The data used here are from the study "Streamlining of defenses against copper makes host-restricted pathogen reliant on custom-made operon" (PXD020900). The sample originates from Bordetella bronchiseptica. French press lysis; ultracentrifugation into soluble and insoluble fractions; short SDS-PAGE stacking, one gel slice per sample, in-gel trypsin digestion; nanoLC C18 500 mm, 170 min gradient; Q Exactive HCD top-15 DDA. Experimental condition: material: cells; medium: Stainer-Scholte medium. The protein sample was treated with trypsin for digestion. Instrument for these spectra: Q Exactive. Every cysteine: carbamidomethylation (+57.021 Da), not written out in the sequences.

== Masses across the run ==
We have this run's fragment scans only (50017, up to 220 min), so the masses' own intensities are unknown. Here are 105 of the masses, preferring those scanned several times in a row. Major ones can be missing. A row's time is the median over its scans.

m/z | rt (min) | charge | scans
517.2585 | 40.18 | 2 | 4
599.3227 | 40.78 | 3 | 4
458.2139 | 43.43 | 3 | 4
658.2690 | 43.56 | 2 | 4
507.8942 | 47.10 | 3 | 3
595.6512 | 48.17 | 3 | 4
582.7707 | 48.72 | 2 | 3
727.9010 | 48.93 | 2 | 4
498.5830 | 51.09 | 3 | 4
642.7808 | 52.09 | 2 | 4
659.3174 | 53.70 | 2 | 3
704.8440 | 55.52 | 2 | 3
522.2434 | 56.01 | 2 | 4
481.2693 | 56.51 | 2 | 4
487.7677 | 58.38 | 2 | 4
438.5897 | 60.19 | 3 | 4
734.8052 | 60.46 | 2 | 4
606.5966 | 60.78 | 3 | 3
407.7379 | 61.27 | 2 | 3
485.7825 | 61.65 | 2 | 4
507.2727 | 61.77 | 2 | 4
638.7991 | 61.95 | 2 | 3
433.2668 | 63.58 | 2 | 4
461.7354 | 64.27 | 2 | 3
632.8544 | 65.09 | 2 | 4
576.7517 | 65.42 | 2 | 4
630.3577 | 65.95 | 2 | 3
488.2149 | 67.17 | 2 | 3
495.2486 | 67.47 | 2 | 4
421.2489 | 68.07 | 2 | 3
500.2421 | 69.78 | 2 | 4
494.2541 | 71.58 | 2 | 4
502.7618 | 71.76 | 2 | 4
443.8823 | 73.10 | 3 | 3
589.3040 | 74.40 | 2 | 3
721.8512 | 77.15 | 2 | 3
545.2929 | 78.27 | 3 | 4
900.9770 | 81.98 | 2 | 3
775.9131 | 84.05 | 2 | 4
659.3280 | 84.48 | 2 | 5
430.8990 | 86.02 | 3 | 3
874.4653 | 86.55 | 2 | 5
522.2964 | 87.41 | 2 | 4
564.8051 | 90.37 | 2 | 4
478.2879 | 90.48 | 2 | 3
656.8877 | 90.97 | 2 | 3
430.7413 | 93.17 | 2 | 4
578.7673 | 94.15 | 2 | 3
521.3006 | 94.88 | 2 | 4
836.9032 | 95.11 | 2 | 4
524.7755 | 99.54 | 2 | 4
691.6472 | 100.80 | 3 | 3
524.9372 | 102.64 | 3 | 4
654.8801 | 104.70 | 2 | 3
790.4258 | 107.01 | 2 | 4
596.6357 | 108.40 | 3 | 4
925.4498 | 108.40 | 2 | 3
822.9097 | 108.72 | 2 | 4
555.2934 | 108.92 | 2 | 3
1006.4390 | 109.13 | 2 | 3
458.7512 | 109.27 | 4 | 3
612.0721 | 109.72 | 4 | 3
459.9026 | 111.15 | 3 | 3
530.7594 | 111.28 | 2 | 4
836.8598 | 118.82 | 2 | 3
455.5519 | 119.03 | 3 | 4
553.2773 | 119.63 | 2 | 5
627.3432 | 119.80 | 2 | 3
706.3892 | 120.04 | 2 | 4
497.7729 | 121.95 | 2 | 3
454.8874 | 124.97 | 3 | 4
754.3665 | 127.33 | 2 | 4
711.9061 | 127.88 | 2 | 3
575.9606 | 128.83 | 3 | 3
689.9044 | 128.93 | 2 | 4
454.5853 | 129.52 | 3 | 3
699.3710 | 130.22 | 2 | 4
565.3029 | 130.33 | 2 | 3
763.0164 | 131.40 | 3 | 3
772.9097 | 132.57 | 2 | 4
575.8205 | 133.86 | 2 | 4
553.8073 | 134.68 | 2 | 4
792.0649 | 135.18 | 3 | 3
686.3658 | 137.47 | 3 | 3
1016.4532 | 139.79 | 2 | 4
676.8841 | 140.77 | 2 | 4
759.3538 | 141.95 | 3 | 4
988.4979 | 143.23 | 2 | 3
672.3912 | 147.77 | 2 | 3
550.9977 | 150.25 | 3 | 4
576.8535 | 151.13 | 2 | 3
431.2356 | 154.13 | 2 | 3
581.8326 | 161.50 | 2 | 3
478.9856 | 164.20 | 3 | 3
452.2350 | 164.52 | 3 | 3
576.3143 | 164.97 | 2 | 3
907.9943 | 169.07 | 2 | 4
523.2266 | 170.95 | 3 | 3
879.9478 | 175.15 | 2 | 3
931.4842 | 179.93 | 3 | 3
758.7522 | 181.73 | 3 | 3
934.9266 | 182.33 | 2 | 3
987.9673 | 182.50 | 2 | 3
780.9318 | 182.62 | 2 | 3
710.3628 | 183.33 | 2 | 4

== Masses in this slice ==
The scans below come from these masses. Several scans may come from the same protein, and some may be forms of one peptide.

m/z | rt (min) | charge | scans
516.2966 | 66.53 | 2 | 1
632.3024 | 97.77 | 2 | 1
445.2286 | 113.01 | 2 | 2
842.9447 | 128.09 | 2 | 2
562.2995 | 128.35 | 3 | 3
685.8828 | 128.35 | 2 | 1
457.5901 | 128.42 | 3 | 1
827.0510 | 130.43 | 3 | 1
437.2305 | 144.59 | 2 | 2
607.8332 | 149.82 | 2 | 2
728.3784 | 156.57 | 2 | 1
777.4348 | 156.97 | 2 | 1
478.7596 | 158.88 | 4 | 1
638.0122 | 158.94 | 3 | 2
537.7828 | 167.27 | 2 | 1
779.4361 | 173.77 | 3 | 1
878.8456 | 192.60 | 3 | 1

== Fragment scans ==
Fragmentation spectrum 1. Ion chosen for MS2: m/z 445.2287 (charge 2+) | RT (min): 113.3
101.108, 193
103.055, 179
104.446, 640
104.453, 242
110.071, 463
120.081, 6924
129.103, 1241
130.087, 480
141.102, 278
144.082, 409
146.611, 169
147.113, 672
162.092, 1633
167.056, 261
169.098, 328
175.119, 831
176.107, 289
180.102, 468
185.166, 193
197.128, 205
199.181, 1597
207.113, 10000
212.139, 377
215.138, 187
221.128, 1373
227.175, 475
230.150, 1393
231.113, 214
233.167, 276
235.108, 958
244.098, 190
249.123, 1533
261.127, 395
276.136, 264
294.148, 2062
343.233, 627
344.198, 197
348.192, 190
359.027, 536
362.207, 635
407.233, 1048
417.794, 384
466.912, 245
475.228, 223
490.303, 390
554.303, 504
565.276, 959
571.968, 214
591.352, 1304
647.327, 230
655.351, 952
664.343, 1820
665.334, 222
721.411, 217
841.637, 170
What each peak is: 101.108 -> imm(K); 120.081 -> imm(F); 129.103 -> y1-H2O; 130.087 -> y1-NH3; 147.113 -> y1; 207.113 -> a2; 221.128 -> internal-FT-CO; 230.150 -> y2-CH4SO; 231.113 -> internal-FT-H2O; 235.108 -> b2; 249.123 -> internal-FT; 261.127 -> internal-IM[+15.9949]; 276.136 -> y2-H2O; 294.148 -> y2; 343.233 -> y3-CH4SO; 344.198 -> internal-TFI-H2O; 362.207 -> internal-TFI; 407.233 -> y3; 490.303 -> y4-CH4SO; 554.303 -> y4; 591.352 -> y5-CH4SO; 655.351 -> y5
Likeliest peptide: SFTFIM[+15.9949]K (0.99)
From: Large ribosomal subunit protein uL11 (rplK, Q7WRE3)

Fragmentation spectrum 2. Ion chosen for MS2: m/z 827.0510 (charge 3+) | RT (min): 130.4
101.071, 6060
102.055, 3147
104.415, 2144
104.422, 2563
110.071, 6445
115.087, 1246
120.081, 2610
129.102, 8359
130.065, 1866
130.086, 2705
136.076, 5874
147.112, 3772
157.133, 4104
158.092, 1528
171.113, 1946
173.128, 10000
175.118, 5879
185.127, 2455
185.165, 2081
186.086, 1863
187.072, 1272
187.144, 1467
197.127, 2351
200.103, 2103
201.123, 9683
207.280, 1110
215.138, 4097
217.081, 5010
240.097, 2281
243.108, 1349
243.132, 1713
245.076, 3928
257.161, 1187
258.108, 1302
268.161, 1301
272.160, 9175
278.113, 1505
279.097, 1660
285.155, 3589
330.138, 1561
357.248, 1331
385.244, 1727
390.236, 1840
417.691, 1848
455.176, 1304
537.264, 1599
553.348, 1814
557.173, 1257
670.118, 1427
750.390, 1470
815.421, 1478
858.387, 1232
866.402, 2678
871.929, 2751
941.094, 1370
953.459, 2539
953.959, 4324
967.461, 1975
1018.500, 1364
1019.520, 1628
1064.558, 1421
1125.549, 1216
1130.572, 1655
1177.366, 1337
What each peak is: nothing assigned
Likeliest peptide: unassigned

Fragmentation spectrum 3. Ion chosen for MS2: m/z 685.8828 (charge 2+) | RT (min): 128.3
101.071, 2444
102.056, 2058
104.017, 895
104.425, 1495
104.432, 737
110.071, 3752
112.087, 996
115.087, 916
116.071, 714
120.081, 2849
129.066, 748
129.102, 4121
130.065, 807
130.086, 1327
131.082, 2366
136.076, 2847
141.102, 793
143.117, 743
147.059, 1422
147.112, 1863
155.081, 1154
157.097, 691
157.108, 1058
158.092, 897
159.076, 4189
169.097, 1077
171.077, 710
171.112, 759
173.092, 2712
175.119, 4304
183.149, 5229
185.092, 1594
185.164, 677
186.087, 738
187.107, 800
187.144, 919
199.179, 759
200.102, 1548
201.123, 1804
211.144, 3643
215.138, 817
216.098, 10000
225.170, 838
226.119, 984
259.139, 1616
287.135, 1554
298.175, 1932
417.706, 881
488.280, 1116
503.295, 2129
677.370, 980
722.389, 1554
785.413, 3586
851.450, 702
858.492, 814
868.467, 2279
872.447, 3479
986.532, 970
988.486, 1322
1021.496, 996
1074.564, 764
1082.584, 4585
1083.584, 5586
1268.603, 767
What each peak is: 112.087 -> imm(R-NH3); 157.108 -> y1-H2O; 158.092 -> y1-NH3; 175.119 -> y1; 503.295 -> y5; 677.370 -> p-NH3++; 851.450 -> b7-NH3; 868.467 -> b7; 988.486 -> y9
Likeliest peptide: RIIPCLDVTAGR (0.90)
From: Imidazole glycerol phosphate synthase subunit HisF (hisF, Q7WDX9)
Another precursor seems to contribute: SAGAPLSPAELAER, charge 2, m/z 684.86; its peaks: 159.076 -> b2; 216.098 -> b3; 287.135 -> b4; 488.280 -> y4; 785.413 -> y7; 872.447 -> y8; 1082.584 -> y10

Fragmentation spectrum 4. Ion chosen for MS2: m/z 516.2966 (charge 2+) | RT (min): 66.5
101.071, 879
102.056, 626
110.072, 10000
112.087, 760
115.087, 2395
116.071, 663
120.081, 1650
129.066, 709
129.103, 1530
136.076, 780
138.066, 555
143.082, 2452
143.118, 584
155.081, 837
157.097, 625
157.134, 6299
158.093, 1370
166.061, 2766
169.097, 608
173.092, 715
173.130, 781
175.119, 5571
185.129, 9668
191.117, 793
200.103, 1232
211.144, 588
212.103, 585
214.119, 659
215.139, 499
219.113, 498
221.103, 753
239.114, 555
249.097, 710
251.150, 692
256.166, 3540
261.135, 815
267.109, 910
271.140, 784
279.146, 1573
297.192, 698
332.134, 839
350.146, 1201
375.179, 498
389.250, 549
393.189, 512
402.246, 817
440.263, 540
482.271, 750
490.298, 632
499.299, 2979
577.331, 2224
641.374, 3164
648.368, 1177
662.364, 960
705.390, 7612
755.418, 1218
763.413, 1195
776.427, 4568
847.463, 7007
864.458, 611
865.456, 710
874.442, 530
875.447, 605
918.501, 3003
What each peak is: 101.071 -> internal-AG-CO; 112.087 -> imm(R-NH3); 115.087 -> internal-AA-CO; 129.066 -> internal-AG; 143.082 -> internal-AA; 157.134 -> a2; 158.093 -> y1-NH3; 175.119 -> y1; 185.129 -> b2; 200.103 -> internal-AAG; 214.119 -> internal-AAA; 215.139 -> internal-TL; 256.166 -> b3; 271.140 -> internal-AAAG; 389.250 -> y3; 490.298 -> y4; 577.331 -> y5; 648.368 -> y6; 705.390 -> y7; 776.427 -> y8; 847.463 -> y9; 918.501 -> y10
Likeliest peptide: IAAAGASTLTR (0.99)
From: Imidazole glycerol phosphate synthase subunit HisF (hisF, Q7WDX9)

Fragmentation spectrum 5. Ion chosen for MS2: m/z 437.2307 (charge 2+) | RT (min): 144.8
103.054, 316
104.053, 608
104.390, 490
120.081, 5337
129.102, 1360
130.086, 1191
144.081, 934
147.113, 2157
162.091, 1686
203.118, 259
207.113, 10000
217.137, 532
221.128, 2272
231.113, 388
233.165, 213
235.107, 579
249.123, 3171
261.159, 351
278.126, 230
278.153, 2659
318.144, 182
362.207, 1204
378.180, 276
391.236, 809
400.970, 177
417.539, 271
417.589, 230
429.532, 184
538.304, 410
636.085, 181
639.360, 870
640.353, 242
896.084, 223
Relative to scan 1, this peptide measures about 16.00 Da lighter. Recurring here: that scan's b2 and y1. Moved by the same mass: scan 1's y2 to 278.153, y3 to 391.236, y4 to 538.304, y5 to 639.360.
What each peak is: 104.053 -> imm(M); 120.081 -> imm(F); 129.102 -> y1-H2O; 130.086 -> y1-NH3; 147.113 -> y1; 207.113 -> a2; 221.128 -> internal-FT-CO; 231.113 -> internal-FT-H2O; 233.165 -> internal-FI-CO; 235.107 -> b2; 249.123 -> internal-FT; 261.159 -> internal-FI; 278.153 -> y2; 318.144 -> b3-H2O; 362.207 -> internal-TFI; 391.236 -> y3; 538.304 -> y4; 639.360 -> y5
Likeliest peptide: SFTFIMK (0.99)
From: Large ribosomal subunit protein uL11 (rplK, Q7WRE3)

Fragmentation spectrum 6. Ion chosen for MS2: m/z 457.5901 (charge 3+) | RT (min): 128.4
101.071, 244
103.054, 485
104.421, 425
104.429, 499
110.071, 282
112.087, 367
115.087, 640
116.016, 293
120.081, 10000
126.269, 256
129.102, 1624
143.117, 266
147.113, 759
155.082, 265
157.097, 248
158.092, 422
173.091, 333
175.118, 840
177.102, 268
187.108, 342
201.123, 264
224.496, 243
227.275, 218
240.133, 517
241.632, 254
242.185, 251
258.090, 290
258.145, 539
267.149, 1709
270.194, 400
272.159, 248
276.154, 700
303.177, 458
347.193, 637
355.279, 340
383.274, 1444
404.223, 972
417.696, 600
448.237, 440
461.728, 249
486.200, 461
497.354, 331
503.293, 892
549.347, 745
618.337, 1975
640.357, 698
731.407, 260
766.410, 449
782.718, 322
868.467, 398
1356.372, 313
The same neutral mass as scan 3, in a different charge state and at about the same time. The peaks in common include scan 3's b7, y1 and y5.
What each peak is: 112.087 -> imm(R-NH3); 158.092 -> y1-NH3; 175.118 -> y1; 270.194 -> b2; 303.177 -> y3; 355.279 -> a3; 383.274 -> b3; 404.223 -> y4; 503.293 -> y5; 640.357 -> b5; 731.407 -> y7; 868.467 -> b7
Likeliest peptide: RIIPCLDVTAGR (0.99)
From: Imidazole glycerol phosphate synthase subunit HisF (hisF, Q7WDX9)

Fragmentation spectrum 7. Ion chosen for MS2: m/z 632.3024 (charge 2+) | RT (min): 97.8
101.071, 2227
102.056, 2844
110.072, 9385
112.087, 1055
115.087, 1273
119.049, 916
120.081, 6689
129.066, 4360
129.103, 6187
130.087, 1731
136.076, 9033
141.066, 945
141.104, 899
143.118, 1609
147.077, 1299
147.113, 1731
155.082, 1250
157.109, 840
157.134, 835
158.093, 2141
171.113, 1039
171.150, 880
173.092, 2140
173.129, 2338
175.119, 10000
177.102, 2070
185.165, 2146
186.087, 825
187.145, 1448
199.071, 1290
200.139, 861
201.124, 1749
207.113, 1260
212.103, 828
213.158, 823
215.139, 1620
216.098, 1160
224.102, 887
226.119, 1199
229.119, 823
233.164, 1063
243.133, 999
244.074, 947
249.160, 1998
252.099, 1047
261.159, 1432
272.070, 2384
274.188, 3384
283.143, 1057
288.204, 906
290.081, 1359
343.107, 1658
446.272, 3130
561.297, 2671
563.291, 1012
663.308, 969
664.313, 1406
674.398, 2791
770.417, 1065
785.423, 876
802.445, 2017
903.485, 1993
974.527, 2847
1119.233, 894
What each peak is: 101.071 -> imm(Q); 102.056 -> a1; 112.087 -> imm(R-NH3); 157.109 -> y1-H2O; 158.093 -> y1-NH3; 175.119 -> y1; 272.070 -> b2-H2O; 288.204 -> y2; 290.081 -> b2; 343.107 -> b3-H2O; 446.272 -> y4; 561.297 -> y5; 785.423 -> y7-NH3; 802.445 -> y7; 903.485 -> y8; 974.527 -> y9
Likeliest peptide: ECATQLDSALR (0.99)
From: Isocitrate dehydrogenase kinase/phosphatase (aceK, Q7WDP2)

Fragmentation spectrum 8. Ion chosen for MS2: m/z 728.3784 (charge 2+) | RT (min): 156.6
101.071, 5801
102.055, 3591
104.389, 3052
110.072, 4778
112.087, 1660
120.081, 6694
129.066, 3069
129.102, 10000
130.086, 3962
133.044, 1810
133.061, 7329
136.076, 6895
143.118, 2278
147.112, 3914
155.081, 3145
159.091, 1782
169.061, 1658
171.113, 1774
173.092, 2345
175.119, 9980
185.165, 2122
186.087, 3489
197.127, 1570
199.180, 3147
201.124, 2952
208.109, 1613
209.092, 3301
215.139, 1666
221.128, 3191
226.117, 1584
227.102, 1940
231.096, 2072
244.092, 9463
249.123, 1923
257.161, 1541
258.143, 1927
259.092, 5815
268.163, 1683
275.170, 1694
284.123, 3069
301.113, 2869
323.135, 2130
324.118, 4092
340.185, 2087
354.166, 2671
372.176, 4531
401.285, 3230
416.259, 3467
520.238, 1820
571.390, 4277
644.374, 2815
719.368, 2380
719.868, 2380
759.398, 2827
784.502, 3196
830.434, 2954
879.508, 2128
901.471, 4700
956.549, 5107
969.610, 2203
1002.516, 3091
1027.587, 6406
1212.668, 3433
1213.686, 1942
What each peak is: 101.071 -> a1; 112.087 -> imm(R-NH3); 175.119 -> y1; 208.109 -> b2-H2O; 209.092 -> b2-NH3; 226.117 -> b2; 257.161 -> y2-NH3; 323.135 -> b3-H2O; 324.118 -> b3-NH3; 416.259 -> y4; 644.374 -> y6; 719.368 -> p-H2O++; 719.868 -> p-NH3++; 759.398 -> y7; 830.434 -> y8; 901.471 -> y9; 1002.516 -> y10
Likeliest peptide: QPDLTAADLDAAVR (0.99)
From: Large ribosomal subunit protein uL11 (rplK, Q7WRE3)

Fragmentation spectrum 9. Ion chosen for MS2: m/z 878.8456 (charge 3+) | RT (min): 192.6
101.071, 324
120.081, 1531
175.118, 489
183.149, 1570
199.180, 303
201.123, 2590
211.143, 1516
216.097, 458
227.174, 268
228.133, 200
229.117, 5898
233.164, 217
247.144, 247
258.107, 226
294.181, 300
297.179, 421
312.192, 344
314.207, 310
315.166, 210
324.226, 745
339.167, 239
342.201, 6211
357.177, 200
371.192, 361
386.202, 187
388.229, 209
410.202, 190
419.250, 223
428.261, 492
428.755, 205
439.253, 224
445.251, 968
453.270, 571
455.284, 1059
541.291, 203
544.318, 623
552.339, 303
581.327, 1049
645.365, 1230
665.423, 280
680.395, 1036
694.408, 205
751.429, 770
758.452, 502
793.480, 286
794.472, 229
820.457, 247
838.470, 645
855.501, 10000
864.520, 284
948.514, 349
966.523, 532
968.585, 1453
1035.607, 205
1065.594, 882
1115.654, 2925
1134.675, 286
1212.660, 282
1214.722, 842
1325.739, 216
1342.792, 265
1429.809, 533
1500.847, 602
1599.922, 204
What each peak is: 101.071 -> imm(Q); 120.081 -> imm(F); 175.118 -> y1; 183.149 -> internal-LP-CO; 199.180 -> internal-LI-CO; 201.123 -> a2; 211.143 -> internal-LP; 216.097 -> internal-SQ; 227.174 -> internal-LI; 228.133 -> internal-QV; 229.117 -> b2; 247.144 -> internal-VF; 258.107 -> internal-EQ; 294.181 -> internal-PLT-H2O; 312.192 -> internal-PLT; 314.207 -> a3; 315.166 -> internal-SQV; 324.226 -> internal-ILP; 339.167 -> internal-EQV-H2O; 342.201 -> b3; 357.177 -> internal-EQV; 371.192 -> internal-IEQ; 386.202 -> internal-QVAS; 388.229 -> y4; 419.250 -> y9-H2O++; 445.251 -> y5; 453.270 -> internal-PIIE; 455.284 -> b4; 544.318 -> y6; 552.339 -> b5; 581.327 -> internal-PIIEQ; 645.365 -> y7; 665.423 -> b6; 680.395 -> internal-PIIEQV; 758.452 -> y8; 838.470 -> y9-NH3; 855.501 -> y9; 968.585 -> y10; 1035.607 -> b9; 1115.654 -> y11; 1134.675 -> b10; 1214.722 -> y12; 1342.792 -> y13; 1429.809 -> y14; 1500.847 -> y15; 1599.922 -> y16
Likeliest peptide: DLILPIIEQVASQVFIPLTVGGGVR (0.99)
From: Imidazole glycerol phosphate synthase subunit HisF (hisF, Q7WDX9)

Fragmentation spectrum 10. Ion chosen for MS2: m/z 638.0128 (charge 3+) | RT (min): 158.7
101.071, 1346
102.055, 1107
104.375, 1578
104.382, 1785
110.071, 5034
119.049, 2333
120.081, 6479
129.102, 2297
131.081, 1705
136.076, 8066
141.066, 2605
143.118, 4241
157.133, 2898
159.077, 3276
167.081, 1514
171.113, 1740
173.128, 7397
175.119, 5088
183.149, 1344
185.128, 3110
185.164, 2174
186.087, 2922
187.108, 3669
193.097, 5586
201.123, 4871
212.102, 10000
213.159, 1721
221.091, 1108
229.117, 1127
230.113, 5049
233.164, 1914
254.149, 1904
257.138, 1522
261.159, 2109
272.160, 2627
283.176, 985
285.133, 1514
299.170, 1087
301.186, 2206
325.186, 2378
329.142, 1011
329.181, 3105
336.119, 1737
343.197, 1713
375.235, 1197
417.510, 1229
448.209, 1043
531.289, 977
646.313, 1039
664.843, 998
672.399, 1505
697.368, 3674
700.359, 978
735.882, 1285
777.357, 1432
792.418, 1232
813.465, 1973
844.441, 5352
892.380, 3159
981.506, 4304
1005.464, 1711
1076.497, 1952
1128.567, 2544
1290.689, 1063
What each peak is: 101.071 -> imm(Q); 110.071 -> imm(H); 120.081 -> imm(F); 131.081 -> a2; 141.066 -> b2-H2O; 159.077 -> b2; 175.119 -> y1; 212.102 -> b3-H2O; 230.113 -> b3; 301.186 -> a4; 329.181 -> b4; 343.197 -> internal-LAAS; 375.235 -> y3; 664.843 -> y11++; 697.368 -> y6; 700.359 -> y12++; 735.882 -> y13++; 792.418 -> y14++; 844.441 -> y7; 981.506 -> y8; 1128.567 -> y9
Likeliest peptide: ASAVLAASIFHFGQHTVR (0.99)
From: Imidazole glycerol phosphate synthase subunit HisF (hisF, Q7WDX9)
Another precursor seems to contribute: SLALDMDLERN, charge 2, m/z 638.81; its peaks: 201.123 -> b2; 272.160 -> b3; 531.289 -> y4; 646.313 -> y5; 777.357 -> y6; 892.380 -> y7; 1005.464 -> y8; 1076.497 -> y9

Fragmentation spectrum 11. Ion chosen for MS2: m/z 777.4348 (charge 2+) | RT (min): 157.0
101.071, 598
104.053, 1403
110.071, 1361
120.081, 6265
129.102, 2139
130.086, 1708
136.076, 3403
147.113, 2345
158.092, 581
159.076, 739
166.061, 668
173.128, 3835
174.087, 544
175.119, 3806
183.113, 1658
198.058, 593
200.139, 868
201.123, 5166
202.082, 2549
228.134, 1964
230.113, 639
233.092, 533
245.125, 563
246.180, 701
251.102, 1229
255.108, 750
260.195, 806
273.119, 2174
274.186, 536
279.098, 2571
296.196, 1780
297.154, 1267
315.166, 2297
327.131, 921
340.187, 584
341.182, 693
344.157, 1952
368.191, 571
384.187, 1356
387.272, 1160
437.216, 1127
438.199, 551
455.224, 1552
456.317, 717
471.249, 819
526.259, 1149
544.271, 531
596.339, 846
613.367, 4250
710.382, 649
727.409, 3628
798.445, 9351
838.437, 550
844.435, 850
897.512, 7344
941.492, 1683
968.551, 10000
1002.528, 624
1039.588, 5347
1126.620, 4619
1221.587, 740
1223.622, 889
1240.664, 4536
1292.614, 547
What each peak is: 158.092 -> y1-NH3; 159.076 -> internal-SA; 173.128 -> a2; 174.087 -> internal-NS-CO; 175.119 -> y1; 183.113 -> b2-H2O; 200.139 -> internal-IN-CO; 201.123 -> b2; 202.082 -> internal-NS; 228.134 -> internal-IN; 230.113 -> internal-SAA; 255.108 -> internal-NSA-H2O; 273.119 -> internal-NSA; 274.186 -> y2; 296.196 -> b3-H2O; 297.154 -> internal-SIN-H2O; 315.166 -> internal-SIN; 340.187 -> internal-PEL; 344.157 -> internal-NSAA; 387.272 -> y3; 596.339 -> y5-NH3; 613.367 -> y5; 710.382 -> y6-NH3; 727.409 -> y6; 798.445 -> y7; 897.512 -> y8; 968.551 -> y9; 1039.588 -> y10; 1126.620 -> y11; 1240.664 -> y12
Likeliest peptide: ISINSAAVANPELVR (0.99)
From: Imidazole glycerol phosphate synthase subunit HisF (hisF, Q7WDX9)

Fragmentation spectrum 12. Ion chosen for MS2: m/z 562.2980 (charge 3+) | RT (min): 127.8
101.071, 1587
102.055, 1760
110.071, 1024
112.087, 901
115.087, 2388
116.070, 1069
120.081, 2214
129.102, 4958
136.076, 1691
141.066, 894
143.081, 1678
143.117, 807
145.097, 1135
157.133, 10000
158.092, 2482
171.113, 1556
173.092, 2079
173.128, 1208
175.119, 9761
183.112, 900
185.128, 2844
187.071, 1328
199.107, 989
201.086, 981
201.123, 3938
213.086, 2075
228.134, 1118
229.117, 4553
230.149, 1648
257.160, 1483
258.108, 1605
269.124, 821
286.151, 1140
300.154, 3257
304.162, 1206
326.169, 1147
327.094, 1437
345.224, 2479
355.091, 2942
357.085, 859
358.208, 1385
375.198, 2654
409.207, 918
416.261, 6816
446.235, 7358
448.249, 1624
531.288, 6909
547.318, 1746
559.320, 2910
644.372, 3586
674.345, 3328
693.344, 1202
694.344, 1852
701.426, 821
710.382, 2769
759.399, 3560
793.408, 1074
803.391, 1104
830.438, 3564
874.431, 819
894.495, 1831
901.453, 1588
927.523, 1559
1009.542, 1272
Compared with scan 8, this peptide measures about 229.13 Da heavier. The peaks in common include that scan's y1, y4, y6, y7 and y8.
What each peak is: 101.071 -> imm(Q); 112.087 -> imm(R-NH3); 158.092 -> y1-NH3; 175.119 -> y1; 228.134 -> b4++; 230.149 -> b2; 257.160 -> y2-NH3; 258.108 -> internal-AAD; 300.154 -> internal-ADL; 326.169 -> internal-PDL; 345.224 -> y3; 358.208 -> b3; 416.261 -> y4; 531.288 -> y5; 644.372 -> y6; 759.399 -> y7; 830.438 -> y8
Likeliest peptide: TKQPDLTAADLDAAVR (0.99)
From: Large ribosomal subunit protein uL11 (rplK, Q7WRE3)

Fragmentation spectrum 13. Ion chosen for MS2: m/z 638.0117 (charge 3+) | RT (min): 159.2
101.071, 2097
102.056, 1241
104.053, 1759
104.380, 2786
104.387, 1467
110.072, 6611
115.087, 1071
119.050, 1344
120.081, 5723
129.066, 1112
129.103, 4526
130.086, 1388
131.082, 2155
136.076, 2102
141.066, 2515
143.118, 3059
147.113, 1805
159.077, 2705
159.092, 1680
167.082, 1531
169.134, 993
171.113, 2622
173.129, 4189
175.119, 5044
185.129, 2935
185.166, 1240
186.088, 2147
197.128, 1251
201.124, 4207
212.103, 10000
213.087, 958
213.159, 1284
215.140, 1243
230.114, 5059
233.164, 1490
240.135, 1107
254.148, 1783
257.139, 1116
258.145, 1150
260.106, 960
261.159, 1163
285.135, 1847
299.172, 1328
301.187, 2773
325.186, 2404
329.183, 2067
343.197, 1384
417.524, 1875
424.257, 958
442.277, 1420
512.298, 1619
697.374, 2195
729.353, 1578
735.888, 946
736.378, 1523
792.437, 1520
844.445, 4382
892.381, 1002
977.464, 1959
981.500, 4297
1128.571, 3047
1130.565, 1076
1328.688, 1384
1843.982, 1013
The same precursor as scan 10. The peaks in common include scan 10's b3, b4, y1, y6, y7, y8, y9 and y13++.
What each peak is: 101.071 -> imm(Q); 110.072 -> imm(H); 120.081 -> imm(F); 131.082 -> a2; 141.066 -> b2-H2O; 143.118 -> internal-AV-CO; 159.077 -> b2; 171.113 -> internal-AV; 173.129 -> internal-SI-CO; 175.119 -> y1; 185.129 -> internal-LA; 185.166 -> internal-VL-CO; 186.088 -> internal-GQ; 201.124 -> internal-SI; 212.103 -> b3-H2O; 213.159 -> internal-VL; 230.114 -> b3; 233.164 -> internal-IF-CO; 240.135 -> internal-SAV-H2O; 257.139 -> internal-FH-CO; 258.145 -> internal-SAV; 261.159 -> internal-IF; 285.135 -> internal-FH; 301.187 -> a4; 329.183 -> b4; 343.197 -> internal-LAAS; 424.257 -> b5-H2O; 512.298 -> y4; 697.374 -> y6; 735.888 -> y13++; 792.437 -> y14++; 844.445 -> y7; 981.500 -> y8; 1128.571 -> y9; 1328.688 -> y11
Likeliest peptide: ASAVLAASIFHFGQHTVR (0.99)
From: Imidazole glycerol phosphate synthase subunit HisF (hisF, Q7WDX9)

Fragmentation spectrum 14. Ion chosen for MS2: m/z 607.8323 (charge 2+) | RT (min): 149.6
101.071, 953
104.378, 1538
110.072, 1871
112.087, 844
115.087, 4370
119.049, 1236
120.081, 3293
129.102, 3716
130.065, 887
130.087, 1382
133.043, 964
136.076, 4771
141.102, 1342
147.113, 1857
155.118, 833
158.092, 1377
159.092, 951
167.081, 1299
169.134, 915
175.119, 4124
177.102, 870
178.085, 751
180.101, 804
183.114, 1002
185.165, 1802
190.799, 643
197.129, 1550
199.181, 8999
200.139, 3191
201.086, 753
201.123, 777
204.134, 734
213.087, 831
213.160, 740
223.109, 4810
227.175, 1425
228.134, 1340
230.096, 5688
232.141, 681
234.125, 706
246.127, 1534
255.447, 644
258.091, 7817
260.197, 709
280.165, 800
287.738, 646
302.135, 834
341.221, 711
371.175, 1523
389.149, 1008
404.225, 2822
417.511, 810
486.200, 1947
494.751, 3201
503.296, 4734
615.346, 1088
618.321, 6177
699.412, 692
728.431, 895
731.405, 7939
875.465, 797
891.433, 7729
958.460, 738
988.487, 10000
Relative to scan 6, this peptide measures about 156.10 Da lighter. Recurring here: scan 6's y1, y4, y5 and y7. Moved by the same mass: that scan's b3 to 227.175 (b2 here).
What each peak is: 112.087 -> imm(R-NH3); 133.043 -> imm(C(cam)); 158.092 -> y1-NH3; 175.119 -> y1; 183.114 -> internal-VT-H2O; 199.181 -> a2; 201.123 -> internal-VT; 227.175 -> b2; 230.096 -> internal-PC-CO; 232.141 -> y2; 258.091 -> internal-PC; 371.175 -> internal-IPC; 389.149 -> internal-CLD; 404.225 -> y4; 486.200 -> internal-PCLD; 494.751 -> y9++; 503.296 -> y5; 618.321 -> y6; 731.405 -> y7; 891.433 -> y8; 988.487 -> y9
Likeliest peptide: IIPCLDVTAGR (0.99)
From: Imidazole glycerol phosphate synthase subunit HisF (hisF, Q7WDX9)

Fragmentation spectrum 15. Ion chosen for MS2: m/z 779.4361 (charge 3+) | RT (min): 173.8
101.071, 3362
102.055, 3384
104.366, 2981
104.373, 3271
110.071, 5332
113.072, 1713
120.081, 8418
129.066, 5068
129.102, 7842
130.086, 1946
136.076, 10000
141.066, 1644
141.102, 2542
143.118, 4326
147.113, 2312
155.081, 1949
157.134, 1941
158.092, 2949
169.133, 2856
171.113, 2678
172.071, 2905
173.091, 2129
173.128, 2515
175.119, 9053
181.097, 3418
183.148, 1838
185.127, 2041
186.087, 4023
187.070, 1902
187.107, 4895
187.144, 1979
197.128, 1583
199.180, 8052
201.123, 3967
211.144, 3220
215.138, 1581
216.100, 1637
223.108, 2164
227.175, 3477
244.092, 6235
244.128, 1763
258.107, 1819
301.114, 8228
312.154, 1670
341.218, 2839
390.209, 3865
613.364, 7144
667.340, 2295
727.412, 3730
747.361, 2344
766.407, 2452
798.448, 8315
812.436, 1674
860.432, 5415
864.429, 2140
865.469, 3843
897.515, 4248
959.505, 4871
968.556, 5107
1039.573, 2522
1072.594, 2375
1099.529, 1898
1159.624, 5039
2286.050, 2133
Against scan 11, this peptide measures about 782.43 Da heavier. The peaks in common include scan 11's y1, y5, y6, y7, y8 and y9.
What each peak is: 102.055 -> imm(E); 158.092 -> y1-NH3; 175.119 -> y1; 199.180 -> a2; 227.175 -> b2; 244.092 -> internal-GAD; 341.218 -> b3; 613.364 -> y5; 727.412 -> y6; 766.407 -> b8-NH3; 798.448 -> y7; 897.515 -> y8; 968.556 -> y9; 1072.594 -> b22-H2O++
Likeliest peptide: LLNAGADKISINSAAVANPELVR (0.90)
From: Imidazole glycerol phosphate synthase subunit HisF (hisF, Q7WDX9)

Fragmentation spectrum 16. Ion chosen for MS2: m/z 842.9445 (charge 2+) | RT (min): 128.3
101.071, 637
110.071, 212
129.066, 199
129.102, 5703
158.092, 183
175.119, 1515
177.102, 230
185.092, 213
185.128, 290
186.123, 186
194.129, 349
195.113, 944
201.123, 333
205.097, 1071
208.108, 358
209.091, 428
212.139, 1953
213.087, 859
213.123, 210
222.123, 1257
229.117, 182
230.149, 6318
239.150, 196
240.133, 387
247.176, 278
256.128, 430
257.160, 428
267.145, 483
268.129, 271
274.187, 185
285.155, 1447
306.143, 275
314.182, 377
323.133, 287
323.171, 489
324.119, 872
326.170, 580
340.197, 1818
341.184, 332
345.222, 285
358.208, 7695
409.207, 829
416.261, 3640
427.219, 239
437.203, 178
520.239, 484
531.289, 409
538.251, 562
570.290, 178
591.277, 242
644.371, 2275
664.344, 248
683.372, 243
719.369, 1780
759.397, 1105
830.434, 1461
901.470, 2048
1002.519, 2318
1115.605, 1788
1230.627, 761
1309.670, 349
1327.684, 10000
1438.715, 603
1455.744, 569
Same neutral mass as scan 12, at another charge. Shared peaks include that scan's b3, y1, y3, y4, y5, y6, y7 and y8.
What each peak is: 101.071 -> imm(Q); 158.092 -> y1-NH3; 175.119 -> y1; 185.092 -> internal-PD-CO; 201.123 -> internal-DL-CO; 212.139 -> b2-H2O; 213.087 -> internal-PD; 213.123 -> b2-NH3; 229.117 -> internal-DL; 230.149 -> b2; 257.160 -> y2-NH3; 274.187 -> y2; 326.170 -> internal-PDL; 340.197 -> b3-H2O; 341.184 -> b3-NH3; 345.222 -> y3; 358.208 -> b3; 416.261 -> y4; 427.219 -> internal-PDLT; 531.289 -> y5; 570.290 -> b5; 644.371 -> y6; 664.344 -> y13++; 683.372 -> b6; 719.369 -> y14-H2O++; 759.397 -> y7; 830.434 -> y8; 901.470 -> y9; 1002.519 -> y10; 1115.605 -> y11; 1230.627 -> y12; 1309.670 -> y13-H2O; 1327.684 -> y13; 1438.715 -> y14-NH3; 1455.744 -> y14
Likeliest peptide: TKQPDLTAADLDAAVR (0.99)
From: Large ribosomal subunit protein uL11 (rplK, Q7WRE3)

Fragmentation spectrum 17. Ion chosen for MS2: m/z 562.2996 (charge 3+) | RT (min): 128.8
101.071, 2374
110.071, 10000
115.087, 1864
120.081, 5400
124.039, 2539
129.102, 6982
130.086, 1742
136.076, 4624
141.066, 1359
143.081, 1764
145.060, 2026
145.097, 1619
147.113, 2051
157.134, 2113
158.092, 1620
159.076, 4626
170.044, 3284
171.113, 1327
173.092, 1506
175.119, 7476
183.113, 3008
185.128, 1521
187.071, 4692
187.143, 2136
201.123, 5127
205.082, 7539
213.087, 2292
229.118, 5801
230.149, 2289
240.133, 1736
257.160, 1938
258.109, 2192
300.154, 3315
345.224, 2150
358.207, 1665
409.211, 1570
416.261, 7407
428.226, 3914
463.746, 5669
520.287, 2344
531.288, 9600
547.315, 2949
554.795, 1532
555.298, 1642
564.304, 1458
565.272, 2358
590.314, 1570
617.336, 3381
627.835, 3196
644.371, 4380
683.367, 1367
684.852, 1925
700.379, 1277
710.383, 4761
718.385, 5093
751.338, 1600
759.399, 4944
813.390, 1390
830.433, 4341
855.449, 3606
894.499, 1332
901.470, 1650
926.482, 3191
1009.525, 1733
Same neutral mass as scan 16, in a different charge state. The peaks in common include scan 16's y1, y3, y4, y5, y6, y7, y8 and y9.
What each peak is: 101.071 -> imm(Q); 158.092 -> y1-NH3; 175.119 -> y1; 230.149 -> b2; 257.160 -> y2-NH3; 258.109 -> internal-AAD; 300.154 -> internal-ADL; 345.224 -> y3; 358.207 -> b3; 416.261 -> y4; 428.226 -> b8++; 463.746 -> b9++; 531.288 -> y5; 644.371 -> y6; 683.367 -> b6; 759.399 -> y7; 830.433 -> y8; 855.449 -> b8; 901.470 -> y9; 926.482 -> b9
Likeliest peptide: TKQPDLTAADLDAAVR (0.99)
From: Large ribosomal subunit protein uL11 (rplK, Q7WRE3)

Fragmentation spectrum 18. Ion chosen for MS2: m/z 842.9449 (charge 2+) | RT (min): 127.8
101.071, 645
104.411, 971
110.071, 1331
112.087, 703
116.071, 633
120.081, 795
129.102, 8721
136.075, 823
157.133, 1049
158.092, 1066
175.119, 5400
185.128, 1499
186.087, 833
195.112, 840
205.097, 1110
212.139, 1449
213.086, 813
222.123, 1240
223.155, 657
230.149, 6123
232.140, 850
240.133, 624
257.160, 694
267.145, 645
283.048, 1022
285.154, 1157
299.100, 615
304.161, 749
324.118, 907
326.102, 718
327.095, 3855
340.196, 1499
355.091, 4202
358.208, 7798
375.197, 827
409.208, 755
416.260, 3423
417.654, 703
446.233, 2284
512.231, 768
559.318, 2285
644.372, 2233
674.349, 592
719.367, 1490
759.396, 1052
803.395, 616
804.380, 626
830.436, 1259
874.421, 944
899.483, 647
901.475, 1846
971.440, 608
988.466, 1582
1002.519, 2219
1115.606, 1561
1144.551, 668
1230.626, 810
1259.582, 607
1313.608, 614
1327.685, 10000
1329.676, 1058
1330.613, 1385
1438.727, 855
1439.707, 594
The same precursor as scan 16. Recurring here: that scan's y6, y7, y8, y9, y10, y11, y12 and y13.
What each peak is: 101.071 -> imm(Q); 112.087 -> imm(R-NH3); 158.092 -> y1-NH3; 175.119 -> y1; 212.139 -> b2-H2O; 213.086 -> internal-PD; 230.149 -> b2; 257.160 -> y2-NH3; 340.196 -> b3-H2O; 358.208 -> b3; 416.260 -> y4; 644.372 -> y6; 719.367 -> y14-H2O++; 759.396 -> y7; 830.436 -> y8; 901.475 -> y9; 1002.519 -> y10; 1115.606 -> y11; 1230.626 -> y12; 1327.685 -> y13; 1438.727 -> y14-NH3
Likeliest peptide: TKQPDLTAADLDAAVR (0.99)
From: Large ribosomal subunit protein uL11 (rplK, Q7WRE3)

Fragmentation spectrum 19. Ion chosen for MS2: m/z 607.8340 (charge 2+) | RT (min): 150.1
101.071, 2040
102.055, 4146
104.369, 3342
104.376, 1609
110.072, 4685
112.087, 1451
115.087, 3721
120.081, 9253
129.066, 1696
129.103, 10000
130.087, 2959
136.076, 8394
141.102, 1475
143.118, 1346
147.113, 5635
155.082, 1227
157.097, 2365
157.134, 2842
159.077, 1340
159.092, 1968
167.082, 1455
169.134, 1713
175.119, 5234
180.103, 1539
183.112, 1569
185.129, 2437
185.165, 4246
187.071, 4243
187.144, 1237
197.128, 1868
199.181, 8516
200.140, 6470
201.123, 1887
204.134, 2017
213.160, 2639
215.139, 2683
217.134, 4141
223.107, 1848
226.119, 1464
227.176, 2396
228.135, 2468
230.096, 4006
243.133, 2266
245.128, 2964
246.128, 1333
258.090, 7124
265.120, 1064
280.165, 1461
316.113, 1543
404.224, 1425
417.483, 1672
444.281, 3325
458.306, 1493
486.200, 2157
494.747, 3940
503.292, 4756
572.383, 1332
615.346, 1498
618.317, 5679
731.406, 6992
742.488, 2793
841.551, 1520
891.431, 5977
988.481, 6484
Same precursor as scan 14. Recurring here: scan 14's y1, y4, y5, y6, y7, y8, y9 and y9++.
What each peak is: 112.087 -> imm(R-NH3); 175.119 -> y1; 199.181 -> a2; 227.176 -> b2; 404.224 -> y4; 486.200 -> internal-PCLD; 494.747 -> y9++; 503.292 -> y5; 618.317 -> y6; 731.406 -> y7; 891.431 -> y8; 988.481 -> y9
Likeliest peptide: IIPCLDVTAGR (0.99)
From: Imidazole glycerol phosphate synthase subunit HisF (hisF, Q7WDX9)

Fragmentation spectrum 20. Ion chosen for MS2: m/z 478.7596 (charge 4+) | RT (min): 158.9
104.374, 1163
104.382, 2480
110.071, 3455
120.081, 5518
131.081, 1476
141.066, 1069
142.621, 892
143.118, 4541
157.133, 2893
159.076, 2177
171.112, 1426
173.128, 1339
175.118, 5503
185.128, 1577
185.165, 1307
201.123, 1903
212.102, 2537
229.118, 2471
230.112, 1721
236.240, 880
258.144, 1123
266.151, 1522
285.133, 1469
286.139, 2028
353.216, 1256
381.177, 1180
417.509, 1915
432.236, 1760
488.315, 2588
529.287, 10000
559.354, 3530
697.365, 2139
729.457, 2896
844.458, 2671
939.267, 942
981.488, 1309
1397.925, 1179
Same neutral mass as scan 13, at another charge and at about the same time. Recurring here: scan 13's b2, b3, y1, y6, y7 and y8.
What each peak is: 110.071 -> imm(H); 120.081 -> imm(F); 131.081 -> a2; 141.066 -> b2-H2O; 159.076 -> b2; 175.118 -> y1; 212.102 -> b3-H2O; 230.112 -> b3; 258.144 -> internal-SAV; 697.365 -> y6; 844.458 -> y7; 981.488 -> y8
Likeliest peptide: ASAVLAASIFHFGQHTVR (0.90)
From: Imidazole glycerol phosphate synthase subunit HisF (hisF, Q7WDX9)

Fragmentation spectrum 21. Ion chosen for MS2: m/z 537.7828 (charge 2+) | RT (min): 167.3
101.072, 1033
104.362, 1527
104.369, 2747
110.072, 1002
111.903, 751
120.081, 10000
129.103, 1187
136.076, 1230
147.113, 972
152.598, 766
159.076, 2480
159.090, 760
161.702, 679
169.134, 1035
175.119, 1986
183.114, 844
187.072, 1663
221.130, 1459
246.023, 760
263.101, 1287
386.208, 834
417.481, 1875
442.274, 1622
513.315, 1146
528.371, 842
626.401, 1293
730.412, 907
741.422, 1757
What each peak is: 120.081 -> imm(F); 159.076 -> a2; 175.119 -> y1; 187.072 -> b2; 263.101 -> internal-FD; 442.274 -> y4; 513.315 -> y5; 626.401 -> y6; 741.422 -> y7
Likeliest peptide: DAFDIAPGIR (0.99)
From: Isocitrate dehydrogenase kinase/phosphatase (aceK, Q7WDP2)

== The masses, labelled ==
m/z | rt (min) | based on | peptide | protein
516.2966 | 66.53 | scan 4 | IAAAGASTLTR | hisF
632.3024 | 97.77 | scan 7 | ECATQLDSALR | aceK
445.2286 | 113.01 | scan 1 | SFTFIM[+15.9949]K | rplK
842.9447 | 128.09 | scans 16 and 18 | TKQPDLTAADLDAAVR | rplK
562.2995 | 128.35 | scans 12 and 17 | TKQPDLTAADLDAAVR | rplK
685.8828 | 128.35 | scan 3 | RIIPCLDVTAGR | hisF
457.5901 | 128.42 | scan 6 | RIIPCLDVTAGR | hisF
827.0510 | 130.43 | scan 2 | no label | -
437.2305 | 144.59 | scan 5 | SFTFIMK | rplK
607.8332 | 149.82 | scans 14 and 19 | IIPCLDVTAGR | hisF
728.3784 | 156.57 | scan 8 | QPDLTAADLDAAVR | rplK
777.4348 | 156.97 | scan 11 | ISINSAAVANPELVR | hisF
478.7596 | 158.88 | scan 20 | ASAVLAASIFHFGQHTVR | hisF
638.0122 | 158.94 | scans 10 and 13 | ASAVLAASIFHFGQHTVR | hisF
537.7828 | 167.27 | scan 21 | DAFDIAPGIR | aceK
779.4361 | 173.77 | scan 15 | LLNAGADKISINSAAVANPELVR | hisF
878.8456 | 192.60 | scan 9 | DLILPIIEQVASQVFIPLTVGGGVR | hisF

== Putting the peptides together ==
- Scans 1, 5, 8, 12, 16, 17 and 18: 3 peptides of Large ribosomal subunit protein uL11 (rplK, Q7WRE3). These scans cover residues 66-72 and 112-127 of its 143 residues.
- Scans 3, 4, 6, 9, 10, 11, 13, 14, 15, 19 and 20: 7 peptides of Imidazole glycerol phosphate synthase subunit HisF (hisF, Q7WDX9). These scans cover residues 6-28, 72-96, 104-126 and 236-253 of its 269 residues.
- Scans 7 and 21: 2 peptides of Isocitrate dehydrogenase kinase/phosphatase (aceK, Q7WDP2). These scans cover residues 74-84 and 349-358 of its 619 residues.